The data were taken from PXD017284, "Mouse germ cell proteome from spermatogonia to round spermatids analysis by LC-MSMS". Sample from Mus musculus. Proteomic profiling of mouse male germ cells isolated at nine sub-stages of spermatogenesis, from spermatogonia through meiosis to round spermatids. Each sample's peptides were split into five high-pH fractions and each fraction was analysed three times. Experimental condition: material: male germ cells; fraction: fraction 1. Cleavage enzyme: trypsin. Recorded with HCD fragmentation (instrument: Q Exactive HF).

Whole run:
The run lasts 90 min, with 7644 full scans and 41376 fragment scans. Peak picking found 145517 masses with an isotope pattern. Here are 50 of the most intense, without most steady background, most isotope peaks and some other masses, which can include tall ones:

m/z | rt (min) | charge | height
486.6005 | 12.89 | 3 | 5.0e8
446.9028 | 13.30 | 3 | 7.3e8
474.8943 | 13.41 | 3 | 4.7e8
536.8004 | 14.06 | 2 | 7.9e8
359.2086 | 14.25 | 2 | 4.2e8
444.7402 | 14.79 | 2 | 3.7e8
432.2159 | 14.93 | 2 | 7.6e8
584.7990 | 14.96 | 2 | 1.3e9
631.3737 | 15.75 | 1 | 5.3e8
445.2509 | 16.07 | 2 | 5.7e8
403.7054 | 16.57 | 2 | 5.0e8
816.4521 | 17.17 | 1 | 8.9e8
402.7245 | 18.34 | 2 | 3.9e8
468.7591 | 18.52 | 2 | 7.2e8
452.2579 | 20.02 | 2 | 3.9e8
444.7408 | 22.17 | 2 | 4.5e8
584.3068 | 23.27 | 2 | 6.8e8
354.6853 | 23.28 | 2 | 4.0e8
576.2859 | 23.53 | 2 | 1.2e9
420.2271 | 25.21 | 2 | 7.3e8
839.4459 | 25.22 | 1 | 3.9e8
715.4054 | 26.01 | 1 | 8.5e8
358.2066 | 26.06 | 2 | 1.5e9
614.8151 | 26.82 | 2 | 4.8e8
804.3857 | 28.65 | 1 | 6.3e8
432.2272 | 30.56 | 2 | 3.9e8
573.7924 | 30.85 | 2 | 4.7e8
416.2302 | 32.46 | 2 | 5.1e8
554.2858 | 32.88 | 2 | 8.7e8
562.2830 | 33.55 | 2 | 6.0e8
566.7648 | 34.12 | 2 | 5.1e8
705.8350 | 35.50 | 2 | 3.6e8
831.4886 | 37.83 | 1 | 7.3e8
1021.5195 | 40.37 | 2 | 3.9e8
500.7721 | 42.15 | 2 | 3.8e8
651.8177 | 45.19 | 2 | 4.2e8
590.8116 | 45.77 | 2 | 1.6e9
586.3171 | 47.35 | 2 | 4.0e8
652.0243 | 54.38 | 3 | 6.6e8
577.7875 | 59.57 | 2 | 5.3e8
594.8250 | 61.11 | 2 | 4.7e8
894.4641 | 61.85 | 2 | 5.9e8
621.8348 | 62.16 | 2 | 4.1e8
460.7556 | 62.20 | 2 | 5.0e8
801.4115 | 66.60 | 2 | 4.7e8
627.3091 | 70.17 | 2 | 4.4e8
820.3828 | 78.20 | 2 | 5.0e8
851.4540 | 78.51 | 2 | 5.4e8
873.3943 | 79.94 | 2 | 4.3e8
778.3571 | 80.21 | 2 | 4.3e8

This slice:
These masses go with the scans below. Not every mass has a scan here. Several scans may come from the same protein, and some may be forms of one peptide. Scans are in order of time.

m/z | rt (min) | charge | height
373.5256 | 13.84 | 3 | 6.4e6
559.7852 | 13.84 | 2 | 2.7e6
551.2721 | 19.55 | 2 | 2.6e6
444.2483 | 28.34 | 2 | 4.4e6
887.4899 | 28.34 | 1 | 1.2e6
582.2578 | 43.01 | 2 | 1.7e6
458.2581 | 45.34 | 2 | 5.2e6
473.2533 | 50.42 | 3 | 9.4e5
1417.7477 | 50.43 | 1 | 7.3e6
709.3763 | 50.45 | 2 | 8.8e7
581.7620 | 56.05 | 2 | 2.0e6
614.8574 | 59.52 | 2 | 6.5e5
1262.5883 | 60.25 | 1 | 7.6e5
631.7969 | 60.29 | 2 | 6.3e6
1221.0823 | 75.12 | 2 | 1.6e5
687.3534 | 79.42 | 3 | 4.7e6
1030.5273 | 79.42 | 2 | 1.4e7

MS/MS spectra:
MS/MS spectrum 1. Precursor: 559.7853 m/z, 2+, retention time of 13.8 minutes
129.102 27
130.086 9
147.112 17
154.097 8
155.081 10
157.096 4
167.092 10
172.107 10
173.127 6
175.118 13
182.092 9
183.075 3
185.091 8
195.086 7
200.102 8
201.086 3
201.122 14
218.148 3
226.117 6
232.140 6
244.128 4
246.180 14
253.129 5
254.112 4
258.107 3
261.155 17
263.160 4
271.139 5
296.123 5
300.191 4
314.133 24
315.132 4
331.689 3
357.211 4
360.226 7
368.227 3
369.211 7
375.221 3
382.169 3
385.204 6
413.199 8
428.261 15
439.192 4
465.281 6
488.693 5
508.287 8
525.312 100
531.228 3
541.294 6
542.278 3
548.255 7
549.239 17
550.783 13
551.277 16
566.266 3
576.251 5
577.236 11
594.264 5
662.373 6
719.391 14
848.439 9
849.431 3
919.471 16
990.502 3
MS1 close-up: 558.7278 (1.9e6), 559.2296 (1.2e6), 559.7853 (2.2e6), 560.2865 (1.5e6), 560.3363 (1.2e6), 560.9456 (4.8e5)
Assignment: QAAEGHPPVGR, high
Peak labels:
129.102 27 internal-VG-CO
130.086 9 ?
147.112 17 ?
154.097 8 ?
155.081 10 ?
157.096 4 internal-VG
167.092 10 internal-GH-CO
172.107 10 a2+
173.127 6 ?
175.118 13 y1+
182.092 9 b2-H2O+
183.075 3 b2-NH3+
185.091 8 ?
195.086 7 internal-GH
200.102 8 b2+
201.086 3 internal-AE
201.122 14 ?
218.148 3 ?
226.117 6 ?
232.140 6 y2+
244.128 4 ?
246.180 14 ?
253.129 5 b3-H2O+
254.112 4 b3-NH3+
258.107 3 internal-AEG
261.155 17 ?
263.160 4 y5++
271.139 5 b3+
296.123 5 ?
300.191 4 ?
314.133 24 ?
315.132 4 ?
331.689 3 y6++
357.211 4 ?
360.226 7 ?
368.227 3 ?
369.211 7 ?
375.221 3 ?
382.169 3 b4-H2O+
385.204 6 ?
413.199 8 ?
428.261 15 y4+
439.192 4 b5-H2O+
465.281 6 ?
488.693 5 ?
508.287 8 y5-NH3+
525.312 100 y5+
531.228 3 ?
541.294 6 ?
542.278 3 ?
548.255 7 ?
549.239 17 ?
550.783 13 precursor-H2O++
551.277 16 precursor-NH3++
566.266 3 a6+
576.251 5 b6-H2O+
577.236 11 b6-NH3+
594.264 5 b6+
662.373 6 y6+
719.391 14 y7+
848.439 9 y8+
849.431 3 ?
919.471 16 y9+
990.502 3 y10+

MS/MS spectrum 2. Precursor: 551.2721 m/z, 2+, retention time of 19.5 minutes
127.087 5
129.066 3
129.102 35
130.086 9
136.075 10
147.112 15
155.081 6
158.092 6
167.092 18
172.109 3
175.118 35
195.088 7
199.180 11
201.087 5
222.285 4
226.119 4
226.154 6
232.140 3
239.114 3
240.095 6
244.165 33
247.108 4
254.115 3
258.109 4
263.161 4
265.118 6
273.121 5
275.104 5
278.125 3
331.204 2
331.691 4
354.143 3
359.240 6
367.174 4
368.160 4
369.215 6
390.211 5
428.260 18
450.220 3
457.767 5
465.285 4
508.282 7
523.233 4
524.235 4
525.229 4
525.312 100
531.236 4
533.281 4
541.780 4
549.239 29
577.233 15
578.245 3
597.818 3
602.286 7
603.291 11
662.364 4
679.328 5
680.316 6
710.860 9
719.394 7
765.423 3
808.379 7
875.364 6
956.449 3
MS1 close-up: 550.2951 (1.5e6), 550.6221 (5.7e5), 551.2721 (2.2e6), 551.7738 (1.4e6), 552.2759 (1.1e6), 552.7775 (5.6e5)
Compared with scan 1, this peptide measures about 17.03 Da lighter. Recurring here: that scan's y1+, y2+, y4+, y5+, y5++, y6+, y6++ and y7+. Moved by the same mass: that scan's b3+ to 254.115, b6+ to 577.233.
Assignment: (pyro)-QAAEGHPPVGR, high
Peak labels:
127.087 5 ?
129.066 3 ?
129.102 35 ?
130.086 9 ?
136.075 10 ?
147.112 15 ?
155.081 6 a2+
158.092 6 y1-NH3+
167.092 18 ?
172.109 3 ?
175.118 35 y1+
195.088 7 ?
199.180 11 ?
201.087 5 ?
222.285 4 ?
226.119 4 a3+
226.154 6 ?
232.140 3 y2+
239.114 3 ?
240.095 6 internal-AEG-H2O
244.165 33 ?
247.108 4 ?
254.115 3 b3+
258.109 4 internal-AEG
263.161 4 y5++
265.118 6 ?
273.121 5 ?
275.104 5 ?
278.125 3 ?
331.204 2 y3+
331.691 4 y6++
354.143 3 ?
359.240 6 ?
367.174 4 ?
368.160 4 ?
369.215 6 ?
390.211 5 ?
428.260 18 y4+
450.220 3 ?
457.767 5 ?
465.285 4 ?
508.282 7 y5-NH3+
523.233 4 ?
524.235 4 ?
525.229 4 ?
525.312 100 y5+
531.236 4 ?
533.281 4 ?
541.780 4 ?
549.239 29 a6+
577.233 15 b6+
578.245 3 ?
597.818 3 ?
602.286 7 ?
603.291 11 ?
662.364 4 y6+
679.328 5 ?
680.316 6 ?
710.860 9 ?
719.394 7 y7+
765.423 3 ?
808.379 7 ?
875.364 6 ?
956.449 3 ?

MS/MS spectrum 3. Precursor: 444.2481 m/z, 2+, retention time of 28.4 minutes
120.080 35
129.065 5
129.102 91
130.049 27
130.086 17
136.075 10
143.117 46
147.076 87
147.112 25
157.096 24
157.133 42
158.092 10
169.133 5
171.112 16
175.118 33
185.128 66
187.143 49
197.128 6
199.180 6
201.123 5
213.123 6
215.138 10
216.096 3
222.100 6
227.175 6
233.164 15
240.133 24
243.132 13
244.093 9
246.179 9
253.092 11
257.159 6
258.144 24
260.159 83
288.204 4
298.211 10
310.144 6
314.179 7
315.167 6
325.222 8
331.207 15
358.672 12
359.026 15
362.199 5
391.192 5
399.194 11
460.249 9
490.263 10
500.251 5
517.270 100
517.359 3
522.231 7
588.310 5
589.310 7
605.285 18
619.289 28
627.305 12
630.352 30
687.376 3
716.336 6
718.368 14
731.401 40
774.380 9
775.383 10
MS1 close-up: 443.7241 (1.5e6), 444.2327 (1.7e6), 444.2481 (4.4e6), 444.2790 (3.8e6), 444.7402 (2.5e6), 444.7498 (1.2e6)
Assignment: GVTIGEGVR, high
Peak labels:
120.080 35 ?
129.065 5 ?
129.102 91 a2+
130.049 27 ?
130.086 17 ?
136.075 10 ?
143.117 46 ?
147.076 87 ?
147.112 25 ?
157.096 24 b2+
157.133 42 ?
158.092 10 y1-NH3+
169.133 5 ?
171.112 16 ?
175.118 33 y1+
185.128 66 ?
187.143 49 ?
197.128 6 ?
199.180 6 ?
201.123 5 ?
213.123 6 ?
215.138 10 ?
216.096 3 ?
222.100 6 ?
227.175 6 ?
233.164 15 ?
240.133 24 b3-H2O+
243.132 13 ?
244.093 9 internal-GEG
246.179 9 ?
253.092 11 ?
257.159 6 y2-NH3+
258.144 24 b3+
260.159 83 ?
288.204 4 ?
298.211 10 ?
310.144 6 ?
314.179 7 y3-NH3+
315.167 6 ?
325.222 8 ?
331.207 15 y3+
358.672 12 ?
359.026 15 ?
362.199 5 ?
391.192 5 ?
399.194 11 ?
460.249 9 y4+
490.263 10 ?
500.251 5 ?
517.270 100 y5+
517.359 3 ?
522.231 7 ?
588.310 5 ?
589.310 7 ?
605.285 18 ?
619.289 28 ?
627.305 12 ?
630.352 30 y6+
687.376 3 ?
716.336 6 ?
718.368 14 ?
731.401 40 y7+
774.380 9 ?
775.383 10 ?

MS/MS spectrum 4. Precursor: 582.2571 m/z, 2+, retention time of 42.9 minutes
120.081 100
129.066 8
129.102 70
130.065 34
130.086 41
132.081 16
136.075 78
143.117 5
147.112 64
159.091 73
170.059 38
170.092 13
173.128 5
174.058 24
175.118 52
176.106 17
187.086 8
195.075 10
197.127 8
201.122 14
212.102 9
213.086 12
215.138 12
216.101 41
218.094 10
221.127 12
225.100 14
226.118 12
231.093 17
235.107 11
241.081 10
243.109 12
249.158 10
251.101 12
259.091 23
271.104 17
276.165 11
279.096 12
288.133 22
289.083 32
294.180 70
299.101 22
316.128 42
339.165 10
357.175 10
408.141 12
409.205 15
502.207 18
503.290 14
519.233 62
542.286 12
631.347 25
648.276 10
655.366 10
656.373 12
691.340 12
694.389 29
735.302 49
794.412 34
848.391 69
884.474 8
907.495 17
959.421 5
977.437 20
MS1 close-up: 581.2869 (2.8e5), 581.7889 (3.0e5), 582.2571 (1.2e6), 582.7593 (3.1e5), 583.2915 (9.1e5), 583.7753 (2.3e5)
Assignment: WEISEPC(cam)SR, high
Peak labels:
120.081 100 ?
129.066 8 ?
129.102 70 ?
130.065 34 ?
130.086 41 ?
132.081 16 ?
136.075 78 ?
143.117 5 ?
147.112 64 ?
159.091 73 Imm-W
170.059 38 ?
170.092 13 ?
173.128 5 ?
174.058 24 ?
175.118 52 y1+
176.106 17 ?
187.086 8 ?
195.075 10 ?
197.127 8 ?
201.122 14 ?
212.102 9 ?
213.086 12 ?
215.138 12 ?
216.101 41 ?
218.094 10 ?
221.127 12 ?
225.100 14 ?
226.118 12 ?
231.093 17 ?
235.107 11 ?
241.081 10 ?
243.109 12 ?
249.158 10 ?
251.101 12 ?
259.091 23 ?
271.104 17 ?
276.165 11 ?
279.096 12 ?
288.133 22 a2+
289.083 32 ?
294.180 70 ?
299.101 22 ?
316.128 42 b2+
339.165 10 ?
357.175 10 ?
408.141 12 ?
409.205 15 ?
502.207 18 y4-NH3+
503.290 14 ?
519.233 62 y4+
542.286 12 ?
631.347 25 ?
648.276 10 y5+
655.366 10 ?
656.373 12 ?
691.340 12 ?
694.389 29 ?
735.302 49 y6+
794.412 34 ?
848.391 69 y7+
884.474 8 ?
907.495 17 ?
959.421 5 y8-H2O+
977.437 20 y8+

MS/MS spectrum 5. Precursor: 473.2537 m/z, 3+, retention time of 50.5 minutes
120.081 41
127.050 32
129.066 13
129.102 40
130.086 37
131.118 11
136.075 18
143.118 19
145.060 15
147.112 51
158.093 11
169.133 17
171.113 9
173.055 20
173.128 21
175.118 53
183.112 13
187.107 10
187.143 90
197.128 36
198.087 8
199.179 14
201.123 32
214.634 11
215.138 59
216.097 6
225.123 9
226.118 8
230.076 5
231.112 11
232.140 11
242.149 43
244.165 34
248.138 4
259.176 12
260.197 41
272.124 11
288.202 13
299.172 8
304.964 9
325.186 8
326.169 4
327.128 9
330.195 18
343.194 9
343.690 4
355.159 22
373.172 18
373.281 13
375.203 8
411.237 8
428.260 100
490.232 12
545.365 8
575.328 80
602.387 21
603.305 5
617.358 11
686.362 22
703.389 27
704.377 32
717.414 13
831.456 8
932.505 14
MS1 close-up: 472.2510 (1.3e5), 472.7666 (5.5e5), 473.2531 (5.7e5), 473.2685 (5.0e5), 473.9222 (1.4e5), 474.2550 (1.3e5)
Assignment: GDVTITNDGATILK, high
Peak labels:
120.081 41 ?
127.050 32 ?
129.066 13 ?
129.102 40 y1-H2O+
130.086 37 y1-NH3+
131.118 11 ?
136.075 18 ?
143.118 19 ?
145.060 15 a2+
147.112 51 y1+
158.093 11 ?
169.133 17 ?
171.113 9 ?
173.055 20 b2+
173.128 21 ?
175.118 53 ?
183.112 13 ?
187.107 10 ?
187.143 90 y3++
197.128 36 ?
198.087 8 ?
199.179 14 ?
201.123 32 ?
214.634 11 ?
215.138 59 ?
216.097 6 ?
225.123 9 ?
226.118 8 ?
230.076 5 ?
231.112 11 ?
232.140 11 ?
242.149 43 ?
244.165 34 ?
248.138 4 ?
259.176 12 ?
260.197 41 y2+
272.124 11 b3+
288.202 13 ?
299.172 8 ?
304.964 9 ?
325.186 8 ?
326.169 4 ?
327.128 9 ?
330.195 18 ?
343.194 9 internal-GATI
343.690 4 ?
355.159 22 b4-H2O+
373.172 18 b4+
373.281 13 y3+
375.203 8 ?
411.237 8 ?
428.260 100 ?
490.232 12 ?
545.365 8 y5+
575.328 80 ?
602.387 21 y6+
603.305 5 ?
617.358 11 ?
686.362 22 ?
703.389 27 ?
704.377 32 ?
717.414 13 y7+
831.456 8 y8+
932.505 14 y9+

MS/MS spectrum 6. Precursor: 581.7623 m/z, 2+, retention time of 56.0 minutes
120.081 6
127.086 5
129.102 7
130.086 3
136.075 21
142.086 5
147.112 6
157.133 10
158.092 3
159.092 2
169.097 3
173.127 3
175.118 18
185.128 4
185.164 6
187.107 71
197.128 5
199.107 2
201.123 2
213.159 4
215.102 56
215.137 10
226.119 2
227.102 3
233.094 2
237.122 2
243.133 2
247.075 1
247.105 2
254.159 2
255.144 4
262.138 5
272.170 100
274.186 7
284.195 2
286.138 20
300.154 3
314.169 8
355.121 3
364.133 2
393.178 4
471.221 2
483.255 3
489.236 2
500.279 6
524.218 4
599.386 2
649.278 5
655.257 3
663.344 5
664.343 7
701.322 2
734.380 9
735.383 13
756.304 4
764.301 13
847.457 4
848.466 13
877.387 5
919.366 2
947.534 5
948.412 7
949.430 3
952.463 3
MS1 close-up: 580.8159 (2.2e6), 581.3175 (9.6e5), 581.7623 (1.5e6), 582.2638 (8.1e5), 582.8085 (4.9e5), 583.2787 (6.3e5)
Assignment: DVAIDMMDPR, high
Peak labels:
120.081 6 ?
127.086 5 ?
129.102 7 ?
130.086 3 ?
136.075 21 ?
142.086 5 ?
147.112 6 ?
157.133 10 internal-AI-CO
158.092 3 y1-NH3+
159.092 2 ?
169.097 3 ?
173.127 3 ?
175.118 18 y1+
185.128 4 internal-AI
185.164 6 ?
187.107 71 a2+
197.128 5 ?
199.107 2 ?
201.123 2 ?
213.159 4 ?
215.102 56 b2+
215.137 10 ?
226.119 2 ?
227.102 3 ?
233.094 2 ?
237.122 2 ?
243.133 2 ?
247.075 1 internal-DM
247.105 2 ?
254.159 2 y2-H2O+
255.144 4 y2-NH3+
262.138 5 ?
272.170 100 y2+
274.186 7 ?
284.195 2 internal-VAI
286.138 20 b3+
300.154 3 internal-AID
314.169 8 ?
355.121 3 ?
364.133 2 ?
393.178 4 ?
471.221 2 ?
483.255 3 ?
489.236 2 ?
500.279 6 ?
524.218 4 ?
599.386 2 ?
649.278 5 y5+
655.257 3 ?
663.344 5 ?
664.343 7 ?
701.322 2 ?
734.380 9 ?
735.383 13 ?
756.304 4 ?
764.301 13 y6+
847.457 4 ?
848.466 13 ?
877.387 5 y7+
919.366 2 ?
947.534 5 ?
948.412 7 ?
949.430 3 ?
952.463 3 ?
Further peaks fit a co-eluting peptide: ELYTMMMDK/2 at m/z 581.25, with y1+ 147.112, b2+ 243.133, y2+ 262.138, y3+ 393.178, y4+ 524.218, y5+ 655.257, y6+ 756.304, y7+ 919.366

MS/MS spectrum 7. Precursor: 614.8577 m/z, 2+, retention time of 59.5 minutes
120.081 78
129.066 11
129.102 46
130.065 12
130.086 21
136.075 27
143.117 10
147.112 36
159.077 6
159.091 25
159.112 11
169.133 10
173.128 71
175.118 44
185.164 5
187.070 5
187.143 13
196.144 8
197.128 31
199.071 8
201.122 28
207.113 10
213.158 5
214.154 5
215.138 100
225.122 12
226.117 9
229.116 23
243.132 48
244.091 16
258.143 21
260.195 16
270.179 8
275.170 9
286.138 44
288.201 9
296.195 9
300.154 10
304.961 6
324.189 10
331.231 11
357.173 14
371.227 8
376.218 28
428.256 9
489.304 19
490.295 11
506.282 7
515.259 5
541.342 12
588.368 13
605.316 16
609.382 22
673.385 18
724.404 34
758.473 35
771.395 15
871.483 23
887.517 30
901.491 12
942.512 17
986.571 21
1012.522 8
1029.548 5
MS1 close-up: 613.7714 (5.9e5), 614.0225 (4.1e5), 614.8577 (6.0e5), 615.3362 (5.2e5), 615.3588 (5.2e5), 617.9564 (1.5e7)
Assignment: ELVEGLVLTQK, high
Peak labels:
120.081 78 ?
129.066 11 ?
129.102 46 y1-H2O+
130.065 12 ?
130.086 21 y1-NH3+
136.075 27 ?
143.117 10 ?
147.112 36 y1+
159.077 6 ?
159.091 25 ?
159.112 11 ?
169.133 10 ?
173.128 71 ?
175.118 44 ?
185.164 5 ?
187.070 5 ?
187.143 13 ?
196.144 8 ?
197.128 31 ?
199.071 8 ?
201.122 28 ?
207.113 10 ?
213.158 5 ?
214.154 5 ?
215.138 100 a2+
225.122 12 b2-H2O+
226.117 9 ?
229.116 23 ?
243.132 48 b2+
244.091 16 ?
258.143 21 y2-NH3+
260.195 16 ?
270.179 8 internal-GLV
275.170 9 y2+
286.138 44 internal-VEG
288.201 9 ?
296.195 9 ?
300.154 10 internal-EGL
304.961 6 ?
324.189 10 b3-H2O+
331.231 11 ?
357.173 14 ?
371.227 8 y7-NH3++
376.218 28 y3+
428.256 9 ?
489.304 19 y4+
490.295 11 ?
506.282 7 ?
515.259 5 ?
541.342 12 ?
588.368 13 y5+
605.316 16 ?
609.382 22 ?
673.385 18 ?
724.404 34 ?
758.473 35 y7+
771.395 15 ?
871.483 23 ?
887.517 30 y8+
901.491 12 ?
942.512 17 ?
986.571 21 y9+
1012.522 8 ?
1029.548 5 ?

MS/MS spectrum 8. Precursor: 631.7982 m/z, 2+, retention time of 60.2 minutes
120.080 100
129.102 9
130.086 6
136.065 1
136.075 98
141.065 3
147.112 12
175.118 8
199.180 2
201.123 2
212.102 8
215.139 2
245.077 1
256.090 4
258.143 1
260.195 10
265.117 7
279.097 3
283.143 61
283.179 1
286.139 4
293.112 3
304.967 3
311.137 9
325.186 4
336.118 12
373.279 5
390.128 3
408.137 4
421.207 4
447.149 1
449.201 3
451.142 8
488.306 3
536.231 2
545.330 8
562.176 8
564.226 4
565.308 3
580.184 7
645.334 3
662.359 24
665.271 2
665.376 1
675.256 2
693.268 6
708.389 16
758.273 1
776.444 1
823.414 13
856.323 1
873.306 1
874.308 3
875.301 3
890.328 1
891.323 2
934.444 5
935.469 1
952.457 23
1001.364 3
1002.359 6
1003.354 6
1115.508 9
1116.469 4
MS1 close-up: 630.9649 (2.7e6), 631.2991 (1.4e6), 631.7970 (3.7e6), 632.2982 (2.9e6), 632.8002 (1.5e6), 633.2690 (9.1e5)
Assignment: FYEDYGDIIK, high
Peak labels:
120.080 100 Imm-F
129.102 9 y1-H2O+
130.086 6 y1-NH3+
136.065 1 ?
136.075 98 Imm-Y
141.065 3 ?
147.112 12 y1+
175.118 8 ?
199.180 2 ?
201.123 2 ?
212.102 8 ?
215.139 2 ?
245.077 1 internal-ED
256.090 4 ?
258.143 1 ?
260.195 10 y2+
265.117 7 internal-YE-CO
279.097 3 internal-DY
283.143 61 a2+
283.179 1 ?
286.139 4 internal-GDI
293.112 3 internal-YE
304.967 3 ?
311.137 9 b2+
325.186 4 ?
336.118 12 internal-DYG
373.279 5 y3+
390.128 3 internal-YED-H2O
408.137 4 internal-YED
421.207 4 ?
447.149 1 ?
449.201 3 internal-YGDI
451.142 8 internal-DYGD
488.306 3 y4+
536.231 2 ?
545.330 8 y5+
562.176 8 ?
564.226 4 ?
565.308 3 ?
580.184 7 ?
645.334 3 ?
662.359 24 ?
665.271 2 ?
665.376 1 ?
675.256 2 ?
693.268 6 ?
708.389 16 y6+
758.273 1 ?
776.444 1 ?
823.414 13 y7+
856.323 1 ?
873.306 1 ?
874.308 3 ?
875.301 3 ?
890.328 1 ?
891.323 2 ?
934.444 5 y8-H2O+
935.469 1 ?
952.457 23 y8+
1001.364 3 ?
1002.359 6 ?
1003.354 6 ?
1115.508 9 y9+
1116.469 4 ?
Further peaks fit a co-eluting peptide: SGMSHEEDQLIPNLYR/3 at m/z 630.30, with y1+ 175.118, y4+ 565.308, y5+ 662.359, b7+ 758.273, b8+ 873.306, b9+ 1001.364

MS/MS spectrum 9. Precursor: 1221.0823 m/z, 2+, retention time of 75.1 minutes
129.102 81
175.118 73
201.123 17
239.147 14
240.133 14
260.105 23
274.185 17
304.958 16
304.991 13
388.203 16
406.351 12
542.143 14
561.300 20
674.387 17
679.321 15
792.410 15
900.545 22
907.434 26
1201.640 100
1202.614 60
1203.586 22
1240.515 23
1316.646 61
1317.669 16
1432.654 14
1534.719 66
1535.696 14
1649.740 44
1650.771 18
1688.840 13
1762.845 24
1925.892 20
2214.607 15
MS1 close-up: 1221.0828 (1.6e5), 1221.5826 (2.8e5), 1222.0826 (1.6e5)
Assignment: KQMQYLDSMN(deam)GEDLLLTGEVR, high
Peak labels:
129.102 81 ?
175.118 73 y1+
201.123 17 ?
239.147 14 b2-H2O+
240.133 14 b2-NH3+
260.105 23 internal-QM
274.185 17 y2+
304.958 16 ?
304.991 13 ?
388.203 16 b3+
406.351 12 ?
542.143 14 ?
561.300 20 y5+
674.387 17 y6+
679.321 15 b5+
792.410 15 b6+
900.545 22 y8+
907.434 26 b7+
1201.640 100 y11+
1202.614 60 ?
1203.586 22 ?
1240.515 23 b10+
1316.646 61 y12+
1317.669 16 ?
1432.654 14 ?
1534.719 66 y14+
1535.696 14 ?
1649.740 44 y15+
1650.771 18 ?
1688.840 13 ?
1762.845 24 y16+
1925.892 20 y17+
2214.607 15 ?

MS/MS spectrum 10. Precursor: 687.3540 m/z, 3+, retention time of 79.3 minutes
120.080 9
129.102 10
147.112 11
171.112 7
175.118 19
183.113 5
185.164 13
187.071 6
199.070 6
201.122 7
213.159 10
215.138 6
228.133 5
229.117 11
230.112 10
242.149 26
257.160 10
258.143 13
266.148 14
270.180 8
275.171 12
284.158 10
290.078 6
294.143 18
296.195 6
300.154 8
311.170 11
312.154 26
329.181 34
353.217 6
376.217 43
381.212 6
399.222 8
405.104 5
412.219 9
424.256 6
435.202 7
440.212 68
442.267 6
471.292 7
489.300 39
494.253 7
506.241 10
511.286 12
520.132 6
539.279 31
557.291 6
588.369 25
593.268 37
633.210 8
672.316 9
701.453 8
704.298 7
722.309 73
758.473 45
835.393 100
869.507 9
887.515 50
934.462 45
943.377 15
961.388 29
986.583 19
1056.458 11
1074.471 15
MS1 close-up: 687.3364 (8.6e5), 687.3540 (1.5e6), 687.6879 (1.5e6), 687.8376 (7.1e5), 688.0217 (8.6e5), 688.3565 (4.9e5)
Compared with scan 7, this peptide measures about 831.34 Da heavier. Recurring here: scan 7's y1+, y2+, y3+, y4+, y5+, y7+, y8+ and y9+. Shifted by that mass: that scan's b2+ to 1074.471 (b10+ here).
Assignment: LGGTIDDC(cam)ELVEGLVLTQK, high
Peak labels:
120.080 9 ?
129.102 10 y1-H2O+
147.112 11 y1+
171.112 7 b2+
175.118 19 ?
183.113 5 ?
185.164 13 internal-LV-CO
187.071 6 internal-EG
199.070 6 ?
201.122 7 internal-ID-CO
213.159 10 internal-LV
215.138 6 internal-TI
228.133 5 b3+
229.117 11 internal-ID
230.112 10 internal-TQ
242.149 26 ?
257.160 10 y2-H2O+
258.143 13 y2-NH3+
266.148 14 ?
270.180 8 internal-GLV
275.171 12 y2+
284.158 10 ?
290.078 6 internal-C(cam)E
294.143 18 ?
296.195 6 ?
300.154 8 internal-EGL
311.170 11 b4-H2O+
312.154 26 ?
329.181 34 b4+
353.217 6 ?
376.217 43 y3+
381.212 6 ?
399.222 8 internal-LVEG
405.104 5 internal-DC(cam)E
412.219 9 ?
424.256 6 b5-H2O+
435.202 7 ?
440.212 68 ?
442.267 6 b5+
471.292 7 y4-H2O+
489.300 39 y4+
494.253 7 ?
506.241 10 ?
511.286 12 ?
520.132 6 internal-DDC(cam)E
539.279 31 b6-H2O+
557.291 6 b6+
588.369 25 y5+
593.268 37 ?
633.210 8 ?
672.316 9 b7+
701.453 8 y6+
704.298 7 ?
722.309 73 ?
758.473 45 y7+
835.393 100 ?
869.507 9 y8-H2O+
887.515 50 y8+
934.462 45 ?
943.377 15 b9-H2O+
961.388 29 b9+
986.583 19 y9+
1056.458 11 b10-H2O+
1074.471 15 b10+

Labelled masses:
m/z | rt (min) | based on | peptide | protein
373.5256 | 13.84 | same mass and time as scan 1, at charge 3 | QAAEGHPPVGR | Stag3
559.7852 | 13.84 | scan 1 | QAAEGHPPVGR | Stag3
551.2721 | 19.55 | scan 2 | (pyro)-QAAEGHPPVGR | Stag3
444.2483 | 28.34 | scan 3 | GVTIGEGVR | Gmppa
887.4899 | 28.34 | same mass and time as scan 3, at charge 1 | GVTIGEGVR | Gmppa
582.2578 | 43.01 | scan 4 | WEISEPC(cam)SR | Stag3
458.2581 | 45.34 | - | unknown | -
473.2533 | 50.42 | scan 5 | GDVTITNDGATILK | Cct4 (or a close relative)
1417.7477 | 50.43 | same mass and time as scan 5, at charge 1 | GDVTITNDGATILK | Cct4 (or a close relative)
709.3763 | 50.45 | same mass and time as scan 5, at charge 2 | GDVTITNDGATILK | Cct4 (or a close relative)
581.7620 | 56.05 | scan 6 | DVAIDMMDPR | Stx5
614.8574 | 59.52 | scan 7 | ELVEGLVLTQK | Cct4
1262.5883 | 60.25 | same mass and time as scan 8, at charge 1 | FYEDYGDIIK | Stag3
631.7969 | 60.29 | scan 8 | FYEDYGDIIK | Stag3
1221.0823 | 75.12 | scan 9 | KQMQYLDSMN(deam)GEDLLLTGEVR | Uqcc1
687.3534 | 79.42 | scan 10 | LGGTIDDC(cam)ELVEGLVLTQK | Cct4
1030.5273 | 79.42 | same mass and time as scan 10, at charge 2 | LGGTIDDC(cam)ELVEGLVLTQK | Cct4

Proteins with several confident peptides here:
- Scans 1, 2, 4 and 8: 3 peptides of Cohesin subunit SA-3 (Stag3, O70576). These scans cover residues 559-569, 733-741 and 915-924 of its 1240 residues.
- Scans 5, 7 and 10: 3 peptides of T-complex protein 1 subunit delta (Cct4, P80315). These scans cover residues 66-79 and 214-232 of its 539 residues. 1 of the peptides could also come from a close relative.